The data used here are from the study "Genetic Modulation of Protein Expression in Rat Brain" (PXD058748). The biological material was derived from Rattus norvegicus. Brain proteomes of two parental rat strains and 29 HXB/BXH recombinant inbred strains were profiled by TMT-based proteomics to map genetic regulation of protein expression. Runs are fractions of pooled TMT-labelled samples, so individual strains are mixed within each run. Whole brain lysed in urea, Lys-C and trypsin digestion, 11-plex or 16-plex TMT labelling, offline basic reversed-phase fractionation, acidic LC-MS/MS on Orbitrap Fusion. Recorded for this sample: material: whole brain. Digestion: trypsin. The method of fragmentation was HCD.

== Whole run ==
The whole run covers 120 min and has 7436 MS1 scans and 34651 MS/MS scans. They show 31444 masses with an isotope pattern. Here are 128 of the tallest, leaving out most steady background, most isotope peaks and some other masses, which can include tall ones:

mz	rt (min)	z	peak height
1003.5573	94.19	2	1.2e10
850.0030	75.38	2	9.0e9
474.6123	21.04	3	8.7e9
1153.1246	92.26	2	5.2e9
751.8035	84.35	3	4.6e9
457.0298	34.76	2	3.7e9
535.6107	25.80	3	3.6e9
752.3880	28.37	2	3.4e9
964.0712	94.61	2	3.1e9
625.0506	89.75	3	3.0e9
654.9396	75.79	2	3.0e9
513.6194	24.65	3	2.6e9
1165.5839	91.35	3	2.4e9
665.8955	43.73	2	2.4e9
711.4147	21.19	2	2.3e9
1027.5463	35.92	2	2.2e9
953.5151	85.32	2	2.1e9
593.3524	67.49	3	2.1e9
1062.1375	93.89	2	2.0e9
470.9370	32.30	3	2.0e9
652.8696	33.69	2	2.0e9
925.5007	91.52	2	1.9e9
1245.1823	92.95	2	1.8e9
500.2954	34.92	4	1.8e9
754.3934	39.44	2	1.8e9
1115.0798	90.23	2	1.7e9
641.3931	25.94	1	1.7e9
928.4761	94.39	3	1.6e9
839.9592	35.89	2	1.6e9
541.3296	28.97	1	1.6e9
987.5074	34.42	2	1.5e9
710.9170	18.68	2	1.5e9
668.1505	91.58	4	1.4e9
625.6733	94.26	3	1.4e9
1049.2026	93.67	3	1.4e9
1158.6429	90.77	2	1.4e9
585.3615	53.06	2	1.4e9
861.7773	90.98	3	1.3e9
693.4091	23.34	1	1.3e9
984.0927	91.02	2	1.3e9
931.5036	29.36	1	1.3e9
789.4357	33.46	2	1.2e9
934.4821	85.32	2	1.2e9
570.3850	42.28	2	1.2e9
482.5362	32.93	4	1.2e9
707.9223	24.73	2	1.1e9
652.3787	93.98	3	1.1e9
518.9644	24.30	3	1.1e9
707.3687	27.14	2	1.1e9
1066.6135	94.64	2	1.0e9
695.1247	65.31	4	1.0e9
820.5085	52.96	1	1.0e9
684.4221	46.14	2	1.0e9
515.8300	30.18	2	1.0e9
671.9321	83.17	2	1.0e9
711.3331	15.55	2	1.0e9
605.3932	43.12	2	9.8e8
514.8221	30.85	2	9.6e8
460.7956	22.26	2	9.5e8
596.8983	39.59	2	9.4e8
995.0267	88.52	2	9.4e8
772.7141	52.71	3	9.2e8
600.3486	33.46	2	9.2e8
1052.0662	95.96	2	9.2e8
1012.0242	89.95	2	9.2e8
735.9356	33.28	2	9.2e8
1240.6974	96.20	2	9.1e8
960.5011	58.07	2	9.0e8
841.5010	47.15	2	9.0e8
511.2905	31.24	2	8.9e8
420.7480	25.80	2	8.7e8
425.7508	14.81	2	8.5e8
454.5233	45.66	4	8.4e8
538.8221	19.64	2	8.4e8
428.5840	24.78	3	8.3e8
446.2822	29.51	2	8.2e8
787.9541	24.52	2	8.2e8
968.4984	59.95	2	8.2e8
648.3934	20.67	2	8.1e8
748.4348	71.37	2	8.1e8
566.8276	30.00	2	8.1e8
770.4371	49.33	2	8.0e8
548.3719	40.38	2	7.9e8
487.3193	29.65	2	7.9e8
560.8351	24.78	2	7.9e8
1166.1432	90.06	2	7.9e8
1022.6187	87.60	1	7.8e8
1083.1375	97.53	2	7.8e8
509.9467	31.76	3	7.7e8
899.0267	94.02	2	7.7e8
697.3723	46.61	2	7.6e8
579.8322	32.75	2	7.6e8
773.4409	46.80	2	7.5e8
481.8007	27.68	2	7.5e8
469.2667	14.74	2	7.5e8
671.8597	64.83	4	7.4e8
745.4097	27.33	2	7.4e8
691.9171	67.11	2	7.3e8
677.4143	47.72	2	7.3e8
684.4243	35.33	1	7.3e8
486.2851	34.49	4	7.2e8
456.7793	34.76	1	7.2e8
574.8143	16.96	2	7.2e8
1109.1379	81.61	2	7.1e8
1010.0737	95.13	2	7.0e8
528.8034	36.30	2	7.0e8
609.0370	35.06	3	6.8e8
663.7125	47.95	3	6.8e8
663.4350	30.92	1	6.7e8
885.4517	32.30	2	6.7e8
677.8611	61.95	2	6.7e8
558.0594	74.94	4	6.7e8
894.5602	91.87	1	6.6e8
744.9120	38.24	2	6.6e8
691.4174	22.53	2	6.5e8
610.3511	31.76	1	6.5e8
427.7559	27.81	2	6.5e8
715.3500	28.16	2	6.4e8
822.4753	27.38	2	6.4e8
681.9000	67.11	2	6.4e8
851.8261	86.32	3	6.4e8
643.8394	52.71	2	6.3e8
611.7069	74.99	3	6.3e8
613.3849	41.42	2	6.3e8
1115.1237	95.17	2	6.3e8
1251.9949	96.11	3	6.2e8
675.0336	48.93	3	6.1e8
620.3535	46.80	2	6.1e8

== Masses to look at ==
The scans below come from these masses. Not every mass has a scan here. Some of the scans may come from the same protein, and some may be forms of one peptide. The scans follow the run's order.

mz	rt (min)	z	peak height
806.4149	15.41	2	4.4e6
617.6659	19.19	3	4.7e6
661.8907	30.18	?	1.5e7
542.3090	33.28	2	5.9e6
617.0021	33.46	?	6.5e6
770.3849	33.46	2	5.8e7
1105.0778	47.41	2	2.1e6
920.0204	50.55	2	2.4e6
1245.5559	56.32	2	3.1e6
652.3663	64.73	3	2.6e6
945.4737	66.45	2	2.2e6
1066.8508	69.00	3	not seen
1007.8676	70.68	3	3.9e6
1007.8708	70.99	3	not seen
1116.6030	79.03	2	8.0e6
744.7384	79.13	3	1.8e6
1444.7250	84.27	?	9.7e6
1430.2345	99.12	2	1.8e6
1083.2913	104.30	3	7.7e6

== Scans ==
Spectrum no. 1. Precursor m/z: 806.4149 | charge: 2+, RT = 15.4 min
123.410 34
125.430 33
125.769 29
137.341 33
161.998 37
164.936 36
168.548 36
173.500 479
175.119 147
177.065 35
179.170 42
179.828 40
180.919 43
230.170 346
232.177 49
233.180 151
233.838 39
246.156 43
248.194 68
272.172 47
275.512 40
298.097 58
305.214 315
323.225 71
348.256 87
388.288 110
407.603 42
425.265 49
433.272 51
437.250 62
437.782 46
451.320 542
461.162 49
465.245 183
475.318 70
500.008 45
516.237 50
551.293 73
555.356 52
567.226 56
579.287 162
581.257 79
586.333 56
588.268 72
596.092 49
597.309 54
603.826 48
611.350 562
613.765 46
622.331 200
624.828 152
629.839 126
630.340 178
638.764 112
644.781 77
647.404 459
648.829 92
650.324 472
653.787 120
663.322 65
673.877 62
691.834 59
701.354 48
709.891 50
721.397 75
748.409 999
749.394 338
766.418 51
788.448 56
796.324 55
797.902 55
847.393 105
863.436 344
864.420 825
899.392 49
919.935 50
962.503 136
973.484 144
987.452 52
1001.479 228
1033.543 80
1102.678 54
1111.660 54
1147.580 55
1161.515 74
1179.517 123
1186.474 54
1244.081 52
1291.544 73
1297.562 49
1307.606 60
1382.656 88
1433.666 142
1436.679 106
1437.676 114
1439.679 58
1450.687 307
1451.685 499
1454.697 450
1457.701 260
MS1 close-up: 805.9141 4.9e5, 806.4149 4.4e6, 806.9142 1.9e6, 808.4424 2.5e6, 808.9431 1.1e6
Fragment annotation: 451.320 is y1 +K[TMTpro]; 611.350 is y2 +C[Carbamidomethyl]; 748.409 is y3 +H; 863.436 is y4 +D; 962.503 is y5 +V; 1033.543 is y6 +A; 1147.580 is y7 +N; 465.245 is b1 +[TMTpro]-C[Carbamidomethyl]; 579.287 is b2 +N; 650.324 is b3 +A; 749.394 is b4 +V; 864.420 is b5 +D; 1001.479 is b6 +H; 1161.515 is b7 +C[Carbamidomethyl]; 581.257 is b7 2+; 847.393 is b5-NH3; 437.250 is a1; 551.293 is a2; 622.331 is a3; 721.397 is a4; 973.484 is a6; 797.902 is prec-NH3 2+; 298.097 is internal-HC[Carbamidomethyl]; 305.214 is whole tag
Top candidate: [TMTpro]-C[Carbamidomethyl]NAVDHC[Carbamidomethyl]K[TMTpro]
Chance of being right: 0.99
Also possible: none in contention

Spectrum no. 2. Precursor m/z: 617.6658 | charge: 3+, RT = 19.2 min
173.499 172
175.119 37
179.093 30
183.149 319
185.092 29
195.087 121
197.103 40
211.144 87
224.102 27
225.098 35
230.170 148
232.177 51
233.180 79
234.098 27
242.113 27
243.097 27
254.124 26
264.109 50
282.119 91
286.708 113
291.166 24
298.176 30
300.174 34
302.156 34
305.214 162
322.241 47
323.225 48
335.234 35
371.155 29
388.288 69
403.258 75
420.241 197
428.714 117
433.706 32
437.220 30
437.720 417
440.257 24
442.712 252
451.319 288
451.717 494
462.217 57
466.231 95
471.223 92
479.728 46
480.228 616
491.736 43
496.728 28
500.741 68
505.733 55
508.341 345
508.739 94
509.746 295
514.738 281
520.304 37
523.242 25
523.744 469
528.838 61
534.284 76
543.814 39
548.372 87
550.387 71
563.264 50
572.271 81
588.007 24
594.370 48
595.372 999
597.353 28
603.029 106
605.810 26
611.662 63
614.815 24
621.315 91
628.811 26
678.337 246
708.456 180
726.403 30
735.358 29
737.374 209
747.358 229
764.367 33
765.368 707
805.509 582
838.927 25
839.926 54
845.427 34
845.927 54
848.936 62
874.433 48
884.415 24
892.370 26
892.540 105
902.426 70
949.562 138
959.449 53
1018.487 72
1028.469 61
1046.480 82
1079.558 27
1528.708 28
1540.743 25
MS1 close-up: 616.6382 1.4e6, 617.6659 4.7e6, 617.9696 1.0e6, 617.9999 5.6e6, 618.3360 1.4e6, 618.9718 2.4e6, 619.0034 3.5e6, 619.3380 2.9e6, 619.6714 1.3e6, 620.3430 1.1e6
Fragment annotation: 451.319 is y1 +K[TMTpro]; 508.341 is y2 +G; 595.372 is y3 +S; 708.456 is y4 +I; 805.509 is y5 +P; 403.258 is y5 2+; 892.540 is y6 +S; 949.562 is y7 +G; 543.814 is y8 2+ +H; 420.241 is b1 +[TMTpro]-D; 534.284 is b2 +N; 621.315 is b3 +S; 678.337 is b4 +G; 765.368 is b5 +S; 902.426 is b6 +H; 451.717 is b6 2+; 959.449 is b7 +G; 480.228 is b7 2+; 1046.480 is b8 +S; 523.744 is b8 2+; 572.271 is b9 2+ +P; 628.811 is b10 2+ +I; 747.358 is b5-H2O; 884.415 is b6-H2O; 442.712 is b6-H2O 2+; 471.223 is b7-H2O 2+; 1028.469 is b8-H2O; 514.738 is b8-H2O 2+; 563.264 is b9-H2O 2+; 737.374 is a5; 874.433 is a6; 1018.487 is a8; 611.662 is prec-H2O 3+; 183.149 is internal-PI-CO; 185.092 is internal-SP; 195.087 is internal-HG; 197.103 is internal-SH-CO; 211.144 is internal-PI; 224.102 is internal-GSP-H2O; 225.098 is internal-SH; 242.113 is internal-GSP; 264.109 is internal-GSH-H2O; 282.119 is internal-GSH; 298.176 is internal-SPI; 305.214 is whole tag
Top candidate: [TMTpro]-DNSGSHGSPISGK[TMTpro]
Chance of being right: 0.99
Also possible: none in contention

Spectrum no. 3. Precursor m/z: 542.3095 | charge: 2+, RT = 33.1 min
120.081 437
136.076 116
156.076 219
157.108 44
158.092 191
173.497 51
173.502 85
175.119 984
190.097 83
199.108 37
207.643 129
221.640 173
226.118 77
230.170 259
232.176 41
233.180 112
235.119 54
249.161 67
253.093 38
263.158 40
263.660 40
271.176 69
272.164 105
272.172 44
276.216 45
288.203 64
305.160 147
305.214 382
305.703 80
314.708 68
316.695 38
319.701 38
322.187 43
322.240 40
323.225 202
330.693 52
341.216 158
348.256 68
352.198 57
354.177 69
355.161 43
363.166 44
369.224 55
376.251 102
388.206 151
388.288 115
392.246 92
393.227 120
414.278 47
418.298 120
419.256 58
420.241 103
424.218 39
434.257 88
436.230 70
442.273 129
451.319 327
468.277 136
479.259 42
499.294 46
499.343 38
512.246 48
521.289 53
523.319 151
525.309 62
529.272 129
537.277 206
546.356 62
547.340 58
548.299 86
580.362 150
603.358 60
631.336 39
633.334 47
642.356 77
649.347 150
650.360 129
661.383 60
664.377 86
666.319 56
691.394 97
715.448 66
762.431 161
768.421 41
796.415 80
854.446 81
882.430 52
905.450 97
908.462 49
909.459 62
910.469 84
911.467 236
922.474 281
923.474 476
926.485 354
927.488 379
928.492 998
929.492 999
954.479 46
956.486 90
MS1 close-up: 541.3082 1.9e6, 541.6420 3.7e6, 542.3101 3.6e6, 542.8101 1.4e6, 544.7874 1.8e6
Fragment annotation: 175.119 is y1 +R; 322.187 is y2 +F; 393.227 is y3 +A; 537.277 is y5 +SG; 666.319 is y6 +E; 418.298 is b1 +[TMTpro]-I; 547.340 is b2 +E; 691.394 is b4 +SG; 762.431 is b5 +A; 157.108 is y1-H2O; 158.092 is y1-NH3; 305.160 is y2-NH3; 120.081 is F immonium; 305.214 is whole tag
Top candidate: [TMTpro]-IESGAFR
Chance of being right: 0.30
Also possible: [TMTpro]-LESGAFR (0.30); none of these (0.40)
The I/L forms fit the peaks equally well.

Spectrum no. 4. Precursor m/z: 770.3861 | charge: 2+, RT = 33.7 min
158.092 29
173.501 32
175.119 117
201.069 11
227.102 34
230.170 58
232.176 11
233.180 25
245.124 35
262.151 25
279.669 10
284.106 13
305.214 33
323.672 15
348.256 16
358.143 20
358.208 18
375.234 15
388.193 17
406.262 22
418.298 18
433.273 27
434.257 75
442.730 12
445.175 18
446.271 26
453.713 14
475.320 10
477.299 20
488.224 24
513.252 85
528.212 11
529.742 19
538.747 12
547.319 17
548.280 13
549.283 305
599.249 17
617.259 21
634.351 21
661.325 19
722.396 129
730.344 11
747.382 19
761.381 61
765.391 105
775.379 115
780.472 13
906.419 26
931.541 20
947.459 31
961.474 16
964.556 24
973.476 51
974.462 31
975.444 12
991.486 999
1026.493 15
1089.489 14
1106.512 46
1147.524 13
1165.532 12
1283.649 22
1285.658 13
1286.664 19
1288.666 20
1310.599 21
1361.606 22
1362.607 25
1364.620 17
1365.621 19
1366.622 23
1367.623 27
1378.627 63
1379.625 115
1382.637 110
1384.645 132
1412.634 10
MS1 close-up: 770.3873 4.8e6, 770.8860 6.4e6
Fragment annotation: 175.119 is y1 +R; 262.151 is y2 +S; 375.234 is y3 +L; 446.271 is y4 +A; 547.319 is y5 +T; 634.351 is y6 +S; 765.391 is y7 +M; 991.486 is y9 +PE; 1106.512 is y10 +D; 434.257 is b1 +[TMTpro]-E; 549.283 is b2 +D; 775.379 is b4 +PE; 906.419 is b5 +M; 1165.532 is b8 +STA; 158.092 is y1-NH3; 245.124 is y2-NH3; 358.208 is y3-NH3; 747.382 is y7-H2O; 973.476 is y9-H2O; 974.462 is y9-NH3; 1089.489 is y10-NH3; 975.444 is b6-H2O; 1147.524 is b8-H2O; 406.262 is a1; 761.381 is prec-H2O 2+; 227.102 is internal-PE; 358.143 is internal-PEM; 445.175 is internal-PEMS; 617.259 is internal-PEMSTA; 305.214 is whole tag
Top candidate: [TMTpro]-EDPEMSTALSR
Chance of being right: 0.99
Also possible: none in contention

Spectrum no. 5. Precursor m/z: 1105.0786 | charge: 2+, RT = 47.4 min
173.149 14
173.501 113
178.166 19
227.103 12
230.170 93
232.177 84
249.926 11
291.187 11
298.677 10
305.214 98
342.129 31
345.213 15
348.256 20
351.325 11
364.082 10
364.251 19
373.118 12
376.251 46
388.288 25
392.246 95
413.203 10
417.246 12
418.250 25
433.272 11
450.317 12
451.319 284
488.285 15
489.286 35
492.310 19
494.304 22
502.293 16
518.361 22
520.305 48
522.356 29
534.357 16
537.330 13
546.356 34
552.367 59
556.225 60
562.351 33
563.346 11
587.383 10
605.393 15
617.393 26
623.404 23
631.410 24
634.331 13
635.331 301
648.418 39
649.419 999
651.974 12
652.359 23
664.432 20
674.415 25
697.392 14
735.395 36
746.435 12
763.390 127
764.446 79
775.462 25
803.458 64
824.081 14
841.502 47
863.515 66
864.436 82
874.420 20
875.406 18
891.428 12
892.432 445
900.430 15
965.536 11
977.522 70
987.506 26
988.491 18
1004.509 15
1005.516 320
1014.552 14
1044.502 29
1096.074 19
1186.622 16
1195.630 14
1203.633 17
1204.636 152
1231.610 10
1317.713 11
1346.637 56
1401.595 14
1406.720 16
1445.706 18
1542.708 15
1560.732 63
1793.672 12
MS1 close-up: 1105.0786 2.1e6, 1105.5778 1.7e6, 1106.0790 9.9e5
Fragment annotation: 451.319 is y1 +K[TMTpro]; 552.367 is y2 +T; 649.419 is y3 +P; 764.446 is y4 +D; 863.515 is y5 +V; 1204.636 is y8 +PED; 1317.713 is y9 +L; 392.246 is b1 +[TMTpro]-S; 520.305 is b2 +Q; 635.331 is b3 +D; 763.390 is b4 +Q; 892.432 is b5 +E; 1005.516 is b6 +L; 1231.610 is b8 +PE; 1346.637 is b9 +D; 1445.706 is b10 +V; 1560.732 is b11 +D; 534.357 is y2-H2O; 631.410 is y3-H2O; 746.435 is y4-H2O; 1186.622 is y8-H2O; 502.293 is b2-H2O; 874.420 is b5-H2O; 875.406 is b5-NH3; 987.506 is b6-H2O; 988.491 is b6-NH3; 364.251 is a1; 492.310 is a2; 735.395 is a4; 864.436 is a5; 977.522 is a6; 1096.074 is prec-H2O 2+; 227.103 is internal-PE; 342.129 is internal-PED; 413.203 is internal-VDPT; 556.225 is internal-PEDVD; 305.214 is whole tag
Top candidate: [TMTpro]-SQDQELPEDVDPTK[TMTpro]
Chance of being right: 0.99
Also possible: none in contention

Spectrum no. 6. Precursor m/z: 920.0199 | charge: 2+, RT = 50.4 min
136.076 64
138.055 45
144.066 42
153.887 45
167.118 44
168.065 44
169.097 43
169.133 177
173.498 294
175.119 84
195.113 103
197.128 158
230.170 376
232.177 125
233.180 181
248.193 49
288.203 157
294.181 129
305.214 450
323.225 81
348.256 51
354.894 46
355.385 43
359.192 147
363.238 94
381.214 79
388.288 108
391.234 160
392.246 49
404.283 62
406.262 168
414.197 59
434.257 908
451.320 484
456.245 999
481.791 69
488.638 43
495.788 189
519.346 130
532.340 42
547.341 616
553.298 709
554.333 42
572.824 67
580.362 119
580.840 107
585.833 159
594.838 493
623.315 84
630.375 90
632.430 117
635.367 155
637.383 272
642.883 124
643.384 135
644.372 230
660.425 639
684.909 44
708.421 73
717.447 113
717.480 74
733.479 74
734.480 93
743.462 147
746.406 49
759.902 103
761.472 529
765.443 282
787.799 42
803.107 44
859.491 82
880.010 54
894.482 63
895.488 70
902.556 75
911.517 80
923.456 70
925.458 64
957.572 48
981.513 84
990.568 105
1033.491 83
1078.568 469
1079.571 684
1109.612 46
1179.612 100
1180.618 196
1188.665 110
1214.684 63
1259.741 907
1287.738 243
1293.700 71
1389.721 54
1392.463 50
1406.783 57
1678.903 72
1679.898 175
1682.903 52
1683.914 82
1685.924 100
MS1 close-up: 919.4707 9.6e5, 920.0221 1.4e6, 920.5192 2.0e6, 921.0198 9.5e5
Fragment annotation: 451.320 is y1 +K[TMTpro]; 580.362 is y2 +E; 637.383 is y3 +G; 708.421 is y4 +A; 765.443 is y5 +G; 894.482 is y6 +E; 981.513 is y7 +S; 1078.568 is y8 +P; 1179.612 is y9 +T; 434.257 is b1 +[TMTpro]-E; 547.341 is b2 +L; 660.425 is b3 +L; 761.472 is b4 +T; 743.462 is b4-H2O; 406.262 is a1; 519.346 is a2; 632.430 is a3; 733.479 is a4; 305.214 is whole tag; 895.488 is y6 M+1
Top candidate: [TMTpro]-ELLTPSEGAGEK[TMTpro]
Chance of being right: 0.99
Also possible: none in contention

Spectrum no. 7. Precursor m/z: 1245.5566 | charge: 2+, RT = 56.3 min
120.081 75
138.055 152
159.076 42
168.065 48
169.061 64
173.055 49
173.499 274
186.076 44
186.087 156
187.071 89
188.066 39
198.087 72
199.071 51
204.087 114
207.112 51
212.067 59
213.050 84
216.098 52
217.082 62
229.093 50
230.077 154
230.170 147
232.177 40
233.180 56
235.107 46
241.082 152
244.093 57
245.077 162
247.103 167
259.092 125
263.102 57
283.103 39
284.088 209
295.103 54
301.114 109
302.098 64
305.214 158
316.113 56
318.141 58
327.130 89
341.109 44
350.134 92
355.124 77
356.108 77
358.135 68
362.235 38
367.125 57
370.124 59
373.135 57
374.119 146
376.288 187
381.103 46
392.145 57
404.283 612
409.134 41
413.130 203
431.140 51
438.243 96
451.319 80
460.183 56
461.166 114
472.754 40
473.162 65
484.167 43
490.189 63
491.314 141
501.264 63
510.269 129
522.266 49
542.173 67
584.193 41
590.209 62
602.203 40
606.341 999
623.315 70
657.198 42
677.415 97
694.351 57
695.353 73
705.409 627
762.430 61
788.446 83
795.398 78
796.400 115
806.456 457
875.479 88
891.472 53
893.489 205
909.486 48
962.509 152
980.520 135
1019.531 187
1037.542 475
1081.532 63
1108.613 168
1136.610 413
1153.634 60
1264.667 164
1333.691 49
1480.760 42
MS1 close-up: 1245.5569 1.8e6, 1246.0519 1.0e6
Fragment annotation: 247.103 is y2 +NN; 318.141 is y3 +A; 490.189 is y5 +GD; 404.283 is b1 +[TMTpro]-V; 491.314 is b2 +S; 606.341 is b3 +D; 705.409 is b4 +V; 806.456 is b5 +T; 893.489 is b6 +S; 980.520 is b7 +S; 1037.542 is b8 +G; 1136.610 is b9 +V; 1264.667 is b10 +Q; 229.093 is y2-H2O; 230.077 is y2-NH3; 301.114 is y3-NH3; 473.162 is y5-NH3; 602.203 is y6-NH3; 788.446 is b5-H2O; 875.479 is b6-H2O; 962.509 is b7-H2O; 1019.531 is b8-H2O; 1333.691 is b11-H2O; 1480.760 is b12-H2O; 376.288 is a1; 677.415 is a4; 1108.613 is a9; 159.076 is internal-EG-CO; 169.061 is internal-EG-H2O; 173.055 is internal-GD; 186.087 is internal-AN; 187.071 is internal-EG; 198.087 is internal-QS-H2O; 207.112 is internal-SF-CO; 216.098 is internal-QS; 217.082 is internal-DE-CO; 235.107 is internal-SF; 241.082 is internal-EE-H2O; 244.093 is internal-GDA; 245.077 is internal-DE; 259.092 is internal-EE; 263.102 is internal-FD; 284.088 is internal-EGD-H2O; 302.098 is internal-EGD; 316.113 is internal-EEG; 350.134 is internal-SFD; 356.108 is internal-DEE-H2O; 358.135 is internal-GDAN; 373.135 is internal-EGDA; 374.119 is internal-DEE; 392.145 is internal-FDE; 431.140 is internal-EEGD; 120.081 is F immonium; 305.214 is whole tag
Top candidate: [TMTpro]-VSDVTSSGVQSFDEEEGDANN
Chance of being right: 0.99
Also possible: none in contention

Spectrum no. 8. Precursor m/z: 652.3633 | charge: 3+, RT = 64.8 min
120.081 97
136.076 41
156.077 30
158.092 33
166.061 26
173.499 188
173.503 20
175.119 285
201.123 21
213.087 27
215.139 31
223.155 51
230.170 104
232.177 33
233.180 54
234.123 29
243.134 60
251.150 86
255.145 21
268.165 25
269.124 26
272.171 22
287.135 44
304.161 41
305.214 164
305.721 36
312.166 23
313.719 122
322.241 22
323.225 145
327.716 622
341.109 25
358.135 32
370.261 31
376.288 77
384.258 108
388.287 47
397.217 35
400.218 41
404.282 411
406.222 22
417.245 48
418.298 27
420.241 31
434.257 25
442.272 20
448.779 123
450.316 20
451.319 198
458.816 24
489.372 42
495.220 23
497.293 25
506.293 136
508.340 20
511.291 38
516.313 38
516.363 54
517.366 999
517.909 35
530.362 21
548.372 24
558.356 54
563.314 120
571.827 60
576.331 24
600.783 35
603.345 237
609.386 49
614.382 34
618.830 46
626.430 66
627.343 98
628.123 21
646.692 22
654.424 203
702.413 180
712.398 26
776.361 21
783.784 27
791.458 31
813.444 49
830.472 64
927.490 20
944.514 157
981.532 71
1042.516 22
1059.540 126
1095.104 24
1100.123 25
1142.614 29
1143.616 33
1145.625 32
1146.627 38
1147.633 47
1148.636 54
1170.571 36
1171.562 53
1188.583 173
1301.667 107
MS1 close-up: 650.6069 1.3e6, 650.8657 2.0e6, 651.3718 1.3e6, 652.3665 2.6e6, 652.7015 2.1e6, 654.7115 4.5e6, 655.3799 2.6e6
Fragment annotation: 175.119 is y1 +R; 304.161 is y2 +E; 417.245 is y3 +I; 516.313 is y4 +V; 603.345 is y5 +S; 702.413 is y6 +V; 830.472 is y7 +Q; 944.514 is y8 +N; 1059.540 is y9 +D; 1188.583 is y10 +E; 1301.667 is y11 +L; 404.282 is b1 +[TMTpro]-V; 517.366 is b2 +L; 654.424 is b3 +H; 327.716 is b3 2+; 384.258 is b4 2+ +L; 448.779 is b5 2+ +E; 506.293 is b6 2+ +D; 563.314 is b7 2+ +N; 627.343 is b8 2+ +Q; 158.092 is y1-NH3; 287.135 is y2-NH3; 400.218 is y3-NH3; 813.444 is y7-NH3; 927.490 is y8-NH3; 1042.516 is y9-NH3; 1170.571 is y10-H2O; 1171.562 is y10-NH3; 497.293 is b6-H2O 2+; 618.830 is b8-NH3 2+; 376.288 is a1; 489.372 is a2; 626.430 is a3; 646.692 is prec-NH3 3+; 215.139 is internal-LE-CO; 223.155 is internal-LH-CO; 243.134 is internal-LE; 251.150 is internal-LH; 358.135 is internal-DNQ; 495.220 is internal-HLED; 305.214 is whole tag
Top candidate: [TMTpro]-VLHLEDNQVSVIER
Chance of being right: 0.90
Also possible: none in contention

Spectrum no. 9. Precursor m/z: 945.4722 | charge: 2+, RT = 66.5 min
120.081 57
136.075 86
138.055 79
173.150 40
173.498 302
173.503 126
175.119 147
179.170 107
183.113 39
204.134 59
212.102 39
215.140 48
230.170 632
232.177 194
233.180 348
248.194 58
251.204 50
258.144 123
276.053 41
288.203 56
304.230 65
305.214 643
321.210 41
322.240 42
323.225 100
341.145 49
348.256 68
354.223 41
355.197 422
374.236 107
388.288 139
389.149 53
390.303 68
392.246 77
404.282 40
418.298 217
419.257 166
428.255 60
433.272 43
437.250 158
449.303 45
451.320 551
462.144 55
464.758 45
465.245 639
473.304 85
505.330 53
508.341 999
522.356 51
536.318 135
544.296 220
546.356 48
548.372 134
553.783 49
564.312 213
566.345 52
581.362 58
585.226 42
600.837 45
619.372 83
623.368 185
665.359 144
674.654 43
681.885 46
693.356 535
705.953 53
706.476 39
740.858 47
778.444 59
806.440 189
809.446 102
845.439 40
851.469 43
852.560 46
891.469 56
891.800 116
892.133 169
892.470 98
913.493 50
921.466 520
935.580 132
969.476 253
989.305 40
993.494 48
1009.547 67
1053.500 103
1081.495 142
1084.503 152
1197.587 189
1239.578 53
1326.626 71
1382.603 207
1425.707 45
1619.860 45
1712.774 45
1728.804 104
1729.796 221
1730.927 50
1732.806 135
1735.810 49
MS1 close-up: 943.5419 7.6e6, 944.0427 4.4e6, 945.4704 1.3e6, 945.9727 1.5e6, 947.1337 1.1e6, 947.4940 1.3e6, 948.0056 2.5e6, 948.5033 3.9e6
Fragment annotation: 451.320 is y1 +K[TMTpro]; 508.341 is y2 +G; 623.368 is y3 +D; 809.446 is y4 +W; 969.476 is y5 +C[Carbamidomethyl]; 1084.503 is y6 +D; 1197.587 is y7 +L; 1326.626 is y8 +E; 1425.707 is y9 +V; 465.245 is b1 +[TMTpro]-C[Carbamidomethyl]; 564.312 is b2 +V; 693.356 is b3 +E; 806.440 is b4 +L; 921.466 is b5 +D; 1081.495 is b6 +C[Carbamidomethyl]; 1382.603 is b8 +WD; 437.250 is a1; 536.318 is a2; 665.359 is a3; 778.444 is a4; 1053.500 is a6; 389.149 is internal-LDC[Carbamidomethyl]; 462.144 is internal-DC[Carbamidomethyl]W; 305.214 is whole tag
Top candidate: [TMTpro]-C[Carbamidomethyl]VELDC[Carbamidomethyl]WDGK[TMTpro]
Chance of being right: 0.99
Also possible: none in contention

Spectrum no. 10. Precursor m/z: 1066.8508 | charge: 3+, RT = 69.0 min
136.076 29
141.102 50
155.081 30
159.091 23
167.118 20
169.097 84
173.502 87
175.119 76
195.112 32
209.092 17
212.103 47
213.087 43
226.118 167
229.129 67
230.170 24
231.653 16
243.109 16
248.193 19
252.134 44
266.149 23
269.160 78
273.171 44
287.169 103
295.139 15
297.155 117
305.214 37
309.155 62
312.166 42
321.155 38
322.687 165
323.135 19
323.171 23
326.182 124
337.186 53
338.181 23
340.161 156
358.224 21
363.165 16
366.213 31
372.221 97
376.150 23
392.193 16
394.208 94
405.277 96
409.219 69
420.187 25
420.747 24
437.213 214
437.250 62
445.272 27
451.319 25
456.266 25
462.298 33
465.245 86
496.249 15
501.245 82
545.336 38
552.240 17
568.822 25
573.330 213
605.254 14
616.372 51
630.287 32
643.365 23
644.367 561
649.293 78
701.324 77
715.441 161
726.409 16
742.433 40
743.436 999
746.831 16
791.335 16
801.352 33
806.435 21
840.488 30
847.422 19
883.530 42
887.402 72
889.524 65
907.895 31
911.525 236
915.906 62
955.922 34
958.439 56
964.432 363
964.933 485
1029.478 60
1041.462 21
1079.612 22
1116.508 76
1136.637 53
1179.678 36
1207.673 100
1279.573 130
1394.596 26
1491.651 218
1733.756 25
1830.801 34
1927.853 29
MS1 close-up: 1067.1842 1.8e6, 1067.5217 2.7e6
Fragment annotation: 175.119 is y1 +R; 338.181 is y2 +Y; 501.245 is y3 +Y; 630.287 is y4 +E; 701.324 is y5 +A; 887.402 is y6 +W; 958.439 is y7 +A; 1029.478 is y8 +A; 1116.508 is y9 +S; 1279.573 is y10 +Y; 1394.596 is y11 +D; 1491.651 is y12 +P; 1733.756 is y15 +GGQ; 1830.801 is y16 +P; 915.906 is y16 2+; 1927.853 is y17 +P; 964.432 is y17 2+; 321.155 is y2-NH3; 801.352 is y13-H2O 2+; 955.922 is y17-NH3 2+; 445.272 is b2-CH4SO; 573.330 is b3-CH4SO; 644.367 is b4-CH4SO; 743.436 is b5-CH4SO; 840.488 is b6-CH4SO; 911.525 is b7-CH4SO; 1079.612 is b9-CH4SO; 1136.637 is b10-CH4SO; 1207.673 is b11-CH4SO; 212.103 is internal-PGG; 226.118 is internal-PAG; 243.109 is internal-GGQ; 252.134 is internal-PPG; 266.149 is internal-PAP; 297.155 is internal-APAG; 309.155 is internal-PPGG; 323.171 is internal-GAPP; 337.186 is internal-PAPA; 340.161 is internal-PGGQ; 376.150 is internal-PDY; 394.208 is internal-PAPAG; 437.213 is internal-PPGGQ; 465.245 is internal-PAPAGA; 552.240 is internal-PGGQPD; 605.254 is internal-PDYSAA; 136.076 is Y immonium; 159.091 is W immonium; 305.214 is whole tag; 964.933 is y17 2+ M+1
Top candidate: [TMTpro]-M[Oxidation]GQAVPAPAGAPPGGQPDYSAAWAEYYR
Chance of being right: 0.99
Also possible: none in contention

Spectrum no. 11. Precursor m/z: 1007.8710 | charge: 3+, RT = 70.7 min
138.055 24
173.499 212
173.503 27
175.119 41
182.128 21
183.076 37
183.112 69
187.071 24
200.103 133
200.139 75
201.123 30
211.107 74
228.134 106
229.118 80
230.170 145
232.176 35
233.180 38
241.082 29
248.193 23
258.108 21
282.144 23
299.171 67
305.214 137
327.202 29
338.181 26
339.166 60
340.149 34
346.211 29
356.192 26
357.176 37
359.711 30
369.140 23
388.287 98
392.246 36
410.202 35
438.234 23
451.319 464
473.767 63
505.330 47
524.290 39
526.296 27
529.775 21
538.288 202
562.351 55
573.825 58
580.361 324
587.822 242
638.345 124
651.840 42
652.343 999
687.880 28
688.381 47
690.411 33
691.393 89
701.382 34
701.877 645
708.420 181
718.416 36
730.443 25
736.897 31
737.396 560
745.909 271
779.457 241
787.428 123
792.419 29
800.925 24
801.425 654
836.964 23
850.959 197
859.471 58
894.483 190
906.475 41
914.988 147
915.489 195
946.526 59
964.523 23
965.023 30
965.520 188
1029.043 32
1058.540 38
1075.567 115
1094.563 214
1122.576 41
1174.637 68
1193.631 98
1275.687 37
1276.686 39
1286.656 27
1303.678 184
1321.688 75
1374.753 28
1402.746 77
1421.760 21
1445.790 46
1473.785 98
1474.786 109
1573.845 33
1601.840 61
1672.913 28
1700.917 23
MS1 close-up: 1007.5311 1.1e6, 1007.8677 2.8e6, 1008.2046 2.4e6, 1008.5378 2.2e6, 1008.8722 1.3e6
Fragment annotation: 451.319 is y1 +K[TMTpro]; 580.361 is y2 +E; 708.420 is y3 +Q; 779.457 is y4 +A; 894.483 is y5 +D; 965.520 is y6 +A; 1094.563 is y7 +E; 1193.631 is y8 +V; 1321.688 is y9 +Q; 718.416 is b3 +[TMTpro]-RQE; 359.711 is b3 2+; 946.526 is b5 +VE; 473.767 is b5 2+; 1075.567 is b6 +E; 538.288 is b6 2+; 1174.637 is b7 +V; 587.822 is b7 2+; 1303.678 is b8 +E; 652.343 is b8 2+; 1402.746 is b9 +V; 701.877 is b9 2+; 1473.785 is b10 +A; 737.396 is b10 2+; 1601.840 is b11 +Q; 801.425 is b11 2+; 1700.917 is b12 +V; 850.959 is b12 2+; 914.988 is b13 2+ +Q; 964.523 is b14 2+ +V; 1029.043 is b15 2+ +E; 562.351 is y2-H2O; 690.411 is y3-H2O; 691.393 is y3-NH3; 965.023 is y15-H2O 2+; 701.382 is b3-NH3; 1058.540 is b6-NH3; 529.775 is b6-NH3 2+; 1286.656 is b8-NH3; 792.419 is b11-H2O 2+; 906.475 is b13-NH3 2+; 1275.687 is a8; 1374.753 is a9; 1445.790 is a10; 1573.845 is a11; 1672.913 is a12; 187.071 is internal-AD; 200.103 is internal-AQ; 200.139 is internal-QV-CO; 201.123 is internal-EV-CO; 211.107 is internal-EV-H2O; 228.134 is internal-QV; 229.118 is internal-EV; 258.108 is internal-QE; 299.171 is internal-VAQ; 327.202 is internal-VQV; 339.166 is internal-QEV-H2O; 356.192 is internal-QVQ; 357.176 is internal-QEV; 305.214 is whole tag; 915.489 is b13 2+ M+1; 1276.686 is a8 M+1; 1474.786 is b10 M+1
Top candidate: [TMTpro]-RQEVEEVEVAQVQVEADAQEK[TMTpro]
Chance of being right: 0.99
Also possible: none in contention

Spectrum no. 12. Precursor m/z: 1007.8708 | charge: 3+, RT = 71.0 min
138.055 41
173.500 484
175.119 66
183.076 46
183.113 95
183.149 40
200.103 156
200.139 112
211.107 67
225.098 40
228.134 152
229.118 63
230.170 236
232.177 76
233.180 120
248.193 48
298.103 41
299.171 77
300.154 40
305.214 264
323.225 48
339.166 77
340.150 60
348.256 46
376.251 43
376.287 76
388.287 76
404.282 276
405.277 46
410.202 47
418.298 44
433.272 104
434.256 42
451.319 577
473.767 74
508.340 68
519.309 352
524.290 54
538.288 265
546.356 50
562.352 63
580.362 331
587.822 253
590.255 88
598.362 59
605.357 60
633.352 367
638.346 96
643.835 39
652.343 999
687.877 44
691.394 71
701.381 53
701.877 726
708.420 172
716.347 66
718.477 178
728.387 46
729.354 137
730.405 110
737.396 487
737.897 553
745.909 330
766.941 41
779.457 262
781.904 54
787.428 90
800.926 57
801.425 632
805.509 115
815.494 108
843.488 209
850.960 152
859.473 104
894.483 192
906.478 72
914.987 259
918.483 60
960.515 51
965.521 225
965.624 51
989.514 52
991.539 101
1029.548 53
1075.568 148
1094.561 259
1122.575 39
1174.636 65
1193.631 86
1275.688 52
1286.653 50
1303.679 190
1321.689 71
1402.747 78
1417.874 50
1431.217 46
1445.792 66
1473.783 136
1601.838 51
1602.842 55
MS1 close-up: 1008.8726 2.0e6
The same precursor as scan 11 and at about the same time. The peaks in common include that scan's y2, y3, y4, y5, y6, y7, y8 and y9.
Fragment annotation: 451.319 is y1 +K[TMTpro]; 580.362 is y2 +E; 708.420 is y3 +Q; 779.457 is y4 +A; 894.483 is y5 +D; 965.521 is y6 +A; 1094.561 is y7 +E; 1193.631 is y8 +V; 1321.689 is y9 +Q; 473.767 is b5 2+; 1075.568 is b6 +E; 538.288 is b6 2+; 1174.636 is b7 +V; 587.822 is b7 2+; 1303.679 is b8 +E; 652.343 is b8 2+; 1402.747 is b9 +V; 701.877 is b9 2+; 1473.783 is b10 +A; 737.396 is b10 2+; 1601.838 is b11 +Q; 801.425 is b11 2+; 850.960 is b12 2+ +V; 914.987 is b13 2+ +Q; 562.352 is y2-H2O; 691.394 is y3-NH3; 1286.653 is b8-NH3; 643.835 is b8-NH3 2+; 728.387 is b10-H2O 2+; 906.478 is b13-NH3 2+; 1275.688 is a8; 1445.792 is a10; 200.103 is internal-AQ; 200.139 is internal-QV-CO; 211.107 is internal-EV-H2O; 228.134 is internal-QV; 229.118 is internal-EV; 299.171 is internal-VAQ; 300.154 is internal-EVA; 305.214 is whole tag; 737.897 is b10 2+ M+1; 1602.842 is b11 M+1
Top candidate: [TMTpro]-RQEVEEVEVAQVQVEADAQEK[TMTpro]
Chance of being right: 0.99
Also possible: none in contention

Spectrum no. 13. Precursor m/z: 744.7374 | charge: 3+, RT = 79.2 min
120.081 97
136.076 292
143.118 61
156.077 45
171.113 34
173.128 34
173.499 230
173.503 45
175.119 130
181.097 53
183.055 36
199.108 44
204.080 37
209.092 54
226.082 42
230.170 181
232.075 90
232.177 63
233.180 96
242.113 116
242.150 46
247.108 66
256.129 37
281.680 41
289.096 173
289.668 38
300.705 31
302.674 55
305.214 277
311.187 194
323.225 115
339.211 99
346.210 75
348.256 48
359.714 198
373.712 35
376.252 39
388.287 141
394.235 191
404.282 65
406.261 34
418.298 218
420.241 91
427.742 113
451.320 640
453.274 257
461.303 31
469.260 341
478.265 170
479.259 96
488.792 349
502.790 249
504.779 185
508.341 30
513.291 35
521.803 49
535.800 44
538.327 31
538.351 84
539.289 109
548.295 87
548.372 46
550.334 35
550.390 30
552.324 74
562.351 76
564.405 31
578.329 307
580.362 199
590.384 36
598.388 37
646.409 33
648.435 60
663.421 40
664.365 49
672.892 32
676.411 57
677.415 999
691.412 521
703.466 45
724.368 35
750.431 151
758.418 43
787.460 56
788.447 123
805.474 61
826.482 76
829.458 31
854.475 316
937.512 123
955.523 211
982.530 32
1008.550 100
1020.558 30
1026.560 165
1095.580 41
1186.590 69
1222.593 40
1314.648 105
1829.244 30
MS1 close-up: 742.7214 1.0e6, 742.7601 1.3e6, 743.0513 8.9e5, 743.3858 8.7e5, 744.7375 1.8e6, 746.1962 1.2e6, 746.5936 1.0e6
Fragment annotation: 451.320 is y1 +K[TMTpro]; 580.362 is y2 +E; 677.415 is y3 +P; 339.211 is y3 2+; 805.474 is y4 +Q; 418.298 is b1 +[TMTpro]-L; 578.329 is b2 +C[Carbamidomethyl]; 691.412 is b3 +L; 854.475 is b4 +Y; 955.523 is b5 +T; 1026.560 is b6 +A; 1186.590 is b7 +C[Carbamidomethyl]; 1314.648 is b9 +AG; 562.351 is y2-H2O; 281.680 is y2-H2O 2+; 787.460 is y4-H2O; 788.447 is y4-NH3; 394.235 is y4-H2O 2+; 937.512 is b5-H2O; 1008.550 is b6-H2O; 550.334 is a2; 663.421 is a3; 826.482 is a4; 143.118 is internal-GI-CO; 171.113 is internal-GI; 204.080 is internal-AC[Carbamidomethyl]-CO; 232.075 is internal-AC[Carbamidomethyl]; 242.150 is internal-IQ; 289.096 is internal-C[Carbamidomethyl]AG; 136.076 is Y immonium; 305.214 is whole tag
Top candidate: [TMTpro]-LC[Carbamidomethyl]LYTAC[Carbamidomethyl]AGIQPEK[TMTpro]
Chance of being right: 0.99
Also possible: none in contention

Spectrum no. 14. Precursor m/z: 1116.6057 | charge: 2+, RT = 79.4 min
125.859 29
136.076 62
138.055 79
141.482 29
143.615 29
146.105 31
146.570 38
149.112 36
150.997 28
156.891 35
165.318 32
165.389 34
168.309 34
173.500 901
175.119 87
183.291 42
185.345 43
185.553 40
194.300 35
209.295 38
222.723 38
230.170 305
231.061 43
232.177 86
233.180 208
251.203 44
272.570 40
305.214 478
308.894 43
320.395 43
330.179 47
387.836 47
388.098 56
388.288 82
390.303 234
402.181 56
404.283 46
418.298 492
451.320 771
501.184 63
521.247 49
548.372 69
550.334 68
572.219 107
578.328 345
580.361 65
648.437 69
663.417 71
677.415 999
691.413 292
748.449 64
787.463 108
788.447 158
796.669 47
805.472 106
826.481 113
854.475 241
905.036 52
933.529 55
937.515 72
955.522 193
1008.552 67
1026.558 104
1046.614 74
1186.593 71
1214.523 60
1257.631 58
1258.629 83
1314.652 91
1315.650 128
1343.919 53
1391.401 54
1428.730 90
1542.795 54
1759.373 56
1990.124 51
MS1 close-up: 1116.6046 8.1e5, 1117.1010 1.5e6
The same neutral mass as scan 13, at another charge and at about the same time. Recurring here: that scan's b5, b6, b7, b9, y1, y2, y3 and y4.
Fragment annotation: 451.320 is y1 +K[TMTpro]; 580.361 is y2 +E; 677.415 is y3 +P; 805.472 is y4 +Q; 1046.614 is y7 +AGI; 418.298 is b1 +[TMTpro]-L; 578.328 is b2 +C[Carbamidomethyl]; 691.413 is b3 +L; 854.475 is b4 +Y; 955.522 is b5 +T; 1026.558 is b6 +A; 1186.593 is b7 +C[Carbamidomethyl]; 1257.631 is b8 +A; 1314.652 is b9 +G; 787.463 is y4-H2O; 788.447 is y4-NH3; 937.515 is b5-H2O; 1008.552 is b6-H2O; 390.303 is a1; 550.334 is a2; 663.417 is a3; 826.481 is a4; 402.181 is internal-C[Carbamidomethyl]AGI; 136.076 is Y immonium; 305.214 is whole tag; 1258.629 is b8 M+1; 1315.650 is b9 M+1
Top candidate: [TMTpro]-LC[Carbamidomethyl]LYTAC[Carbamidomethyl]AGIQPEK[TMTpro]
Chance of being right: 0.99
Also possible: none in contention

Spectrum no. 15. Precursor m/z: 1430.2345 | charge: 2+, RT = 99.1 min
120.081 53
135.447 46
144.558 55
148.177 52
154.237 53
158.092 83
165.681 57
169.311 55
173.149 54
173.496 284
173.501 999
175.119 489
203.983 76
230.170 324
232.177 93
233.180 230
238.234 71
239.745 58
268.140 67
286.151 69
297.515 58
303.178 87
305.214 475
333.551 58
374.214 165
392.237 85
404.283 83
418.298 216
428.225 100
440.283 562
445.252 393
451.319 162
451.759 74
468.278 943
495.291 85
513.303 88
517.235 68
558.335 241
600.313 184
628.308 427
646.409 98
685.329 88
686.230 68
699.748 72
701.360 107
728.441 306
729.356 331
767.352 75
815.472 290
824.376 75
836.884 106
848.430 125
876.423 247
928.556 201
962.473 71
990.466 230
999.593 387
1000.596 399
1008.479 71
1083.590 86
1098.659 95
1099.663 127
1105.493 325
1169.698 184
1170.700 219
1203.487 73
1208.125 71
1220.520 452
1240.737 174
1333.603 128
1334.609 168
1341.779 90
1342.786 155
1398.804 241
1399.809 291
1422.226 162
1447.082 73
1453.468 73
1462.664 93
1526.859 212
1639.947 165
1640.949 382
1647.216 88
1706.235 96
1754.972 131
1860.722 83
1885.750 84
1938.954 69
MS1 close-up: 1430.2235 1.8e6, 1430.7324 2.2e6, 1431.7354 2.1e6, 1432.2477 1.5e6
Fragment annotation: 175.119 is y1 +R; 303.178 is y2 +Q; 374.214 is y3 +A; 445.252 is y4 +A; 558.335 is y5 +L; 728.441 is y7 +GL; 815.472 is y8 +S; 928.556 is y9 +L; 999.593 is y10 +A; 1098.659 is y11 +V; 1169.698 is y12 +A; 1240.737 is y13 +A; 1341.779 is y14 +T; 1398.804 is y15 +G; 1526.859 is y16 +Q; 1639.947 is y17 +I; 1754.972 is y18 +D; 468.278 is b1 +[TMTpro]-Y; 628.308 is b2 +C[Carbamidomethyl]; 729.356 is b3 +T; 876.423 is b4 +F; 990.466 is b5 +N; 1105.493 is b6 +D; 1220.520 is b7 +D; 1333.603 is b8 +I; 158.092 is y1-NH3; 286.151 is y2-NH3; 428.225 is y4-NH3; 1203.487 is b7-NH3; 440.283 is a1; 600.313 is a2; 701.360 is a3; 848.430 is a4; 962.473 is a5; 120.081 is F immonium; 305.214 is whole tag; 1000.596 is y10 M+1; 1099.663 is y11 M+1; 1170.700 is y12 M+1; 1334.609 is b8 M+1; 1399.809 is y15 M+1
Top candidate: [TMTpro]-YC[Carbamidomethyl]TFNDDIQGTAAVALSGLLAAQR
Chance of being right: 0.99
Also possible: none in contention

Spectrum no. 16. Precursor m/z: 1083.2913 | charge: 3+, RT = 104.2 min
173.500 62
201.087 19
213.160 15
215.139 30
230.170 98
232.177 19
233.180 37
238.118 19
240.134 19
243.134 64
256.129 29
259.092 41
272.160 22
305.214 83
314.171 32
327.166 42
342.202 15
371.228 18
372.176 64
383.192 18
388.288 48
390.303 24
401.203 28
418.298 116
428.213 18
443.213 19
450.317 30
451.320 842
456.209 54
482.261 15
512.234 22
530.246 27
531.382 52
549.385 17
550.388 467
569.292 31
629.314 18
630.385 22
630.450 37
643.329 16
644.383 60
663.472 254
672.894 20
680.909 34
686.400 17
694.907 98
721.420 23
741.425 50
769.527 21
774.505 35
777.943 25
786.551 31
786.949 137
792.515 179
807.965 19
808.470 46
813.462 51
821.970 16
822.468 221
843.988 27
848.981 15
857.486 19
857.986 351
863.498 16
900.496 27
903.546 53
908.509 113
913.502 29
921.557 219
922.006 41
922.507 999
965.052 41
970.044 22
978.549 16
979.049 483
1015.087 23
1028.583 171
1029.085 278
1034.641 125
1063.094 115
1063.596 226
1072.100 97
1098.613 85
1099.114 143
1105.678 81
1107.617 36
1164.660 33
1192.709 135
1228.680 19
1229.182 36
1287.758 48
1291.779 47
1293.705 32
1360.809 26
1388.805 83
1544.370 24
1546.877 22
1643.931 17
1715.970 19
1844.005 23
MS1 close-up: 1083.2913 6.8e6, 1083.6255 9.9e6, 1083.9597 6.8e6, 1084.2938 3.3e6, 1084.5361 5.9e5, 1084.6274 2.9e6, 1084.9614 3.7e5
Fragment annotation: 451.320 is y1 +K[TMTpro]; 550.388 is y2 +V; 663.472 is y3 +L; 792.515 is y4 +E; 921.557 is y5 +E; 1034.641 is y6 +I; 1105.678 is y7 +A; 1192.709 is y8 +S; 1291.779 is y9 +V; 418.298 is b1 +[TMTpro]-L; 531.382 is b2 +L; 630.450 is b3 +V; 786.551 is b4 +R; 1287.758 is b9; 644.383 is b9 2+; 1388.805 is b10 +T; 694.907 is b10 2+; 786.949 is b12 2+ +PS; 1643.931 is b13 +A; 822.468 is b13 2+; 857.986 is b14 2+ +A; 1844.005 is b15 +E; 922.507 is b15 2+; 979.049 is b16 2+ +L; 1028.583 is b17 2+ +V; 1072.100 is b18 2+ +S; 1107.617 is b19 2+ +A; 1228.680 is b21 2+ +IE; 774.505 is y4-H2O; 903.546 is y5-H2O; 769.527 is b4-NH3; 686.400 is b10-NH3 2+; 777.943 is b12-H2O 2+; 813.462 is b13-H2O 2+; 848.981 is b14-H2O 2+; 913.502 is b15-H2O 2+; 970.044 is b16-H2O 2+; 1063.094 is b18-H2O 2+; 1063.596 is b18-NH3 2+; 1098.613 is b19-H2O 2+; 1099.114 is b19-NH3 2+; 390.303 is a1; 1360.809 is a10; 201.087 is internal-AE; 213.160 is internal-LV; 215.139 is internal-EL-CO; 238.118 is internal-PSA-H2O; 243.134 is internal-EL; 256.129 is internal-PSA; 259.092 is internal-EE; 272.160 is internal-SAI; 314.171 is internal-AEL; 327.166 is internal-PSAA; 342.202 is internal-ELV; 371.228 is internal-LVSA; 372.176 is internal-IEE; 401.203 is internal-SAIE; 443.213 is internal-AIEE; 456.209 is internal-PSAAE; 569.292 is internal-PSAAEL; 305.214 is whole tag; 1029.085 is b17 2+ M+1; 1229.182 is b21 2+ M+1
Top candidate: [TMTpro]-LLVRPTSSETPSAAELVSAIEELVK[TMTpro]
Chance of being right: 0.99
Also possible: none in contention

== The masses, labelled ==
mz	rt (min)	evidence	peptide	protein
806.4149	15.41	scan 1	[TMTpro]-C[Carbamidomethyl]NAVDHC[Carbamidomethyl]K[TMTpro]	Psap
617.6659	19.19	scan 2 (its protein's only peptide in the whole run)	[TMTpro]-DNSGSHGSPISGK[TMTpro]	Phyhipl (rests on one peptide)
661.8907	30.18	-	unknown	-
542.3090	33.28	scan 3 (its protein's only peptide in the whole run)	[TMTpro]-IESGAFR (only a guess)	Slitrk3, if the peptide is right (rests on one peptide)
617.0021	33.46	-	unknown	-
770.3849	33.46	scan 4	[TMTpro]-EDPEMSTALSR	Fam131b
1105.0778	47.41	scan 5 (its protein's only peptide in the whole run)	[TMTpro]-SQDQELPEDVDPTK[TMTpro]	Avil (rests on one peptide)
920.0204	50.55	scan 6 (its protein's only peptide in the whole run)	[TMTpro]-ELLTPSEGAGEK[TMTpro]	Spg11 (rests on one peptide)
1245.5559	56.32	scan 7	[TMTpro]-VSDVTSSGVQSFDEEEGDANN	Fam131b
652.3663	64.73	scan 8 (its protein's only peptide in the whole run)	[TMTpro]-VLHLEDNQVSVIER	Slit3 (rests on one peptide)
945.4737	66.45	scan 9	[TMTpro]-C[Carbamidomethyl]VELDC[Carbamidomethyl]WDGK[TMTpro]	Plcb4
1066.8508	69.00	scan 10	[TMTpro]-M[Oxidation]GQAVPAPAGAPPGGQPDYSAAWAEYYR	Fubp1
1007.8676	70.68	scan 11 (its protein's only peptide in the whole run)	[TMTpro]-RQEVEEVEVAQVQVEADAQEK[TMTpro]	Kctd17 (rests on one peptide)
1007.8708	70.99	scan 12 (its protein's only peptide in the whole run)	[TMTpro]-RQEVEEVEVAQVQVEADAQEK[TMTpro]	Kctd17 (rests on one peptide)
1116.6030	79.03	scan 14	[TMTpro]-LC[Carbamidomethyl]LYTAC[Carbamidomethyl]AGIQPEK[TMTpro]	Me2
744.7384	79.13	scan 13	[TMTpro]-LC[Carbamidomethyl]LYTAC[Carbamidomethyl]AGIQPEK[TMTpro]	Me2
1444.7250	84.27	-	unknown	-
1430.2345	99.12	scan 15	[TMTpro]-YC[Carbamidomethyl]TFNDDIQGTAAVALSGLLAAQR	Me2
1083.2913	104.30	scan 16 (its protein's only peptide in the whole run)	[TMTpro]-LLVRPTSSETPSAAELVSAIEELVK[TMTpro]	Trio (rests on one peptide)

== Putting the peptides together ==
- Scans 4 and 7: 2 peptides of Protein FAM131B (Fam131b, Q568Z1). These scans cover residues 300-310 and 312-332 of its 332 residues.
- Scans 13, 14 and 15: 2 peptides of Malic enzyme (Me2, A0A0G2K502). These scans cover residues 198-211 and 287-310 of its 598 residues.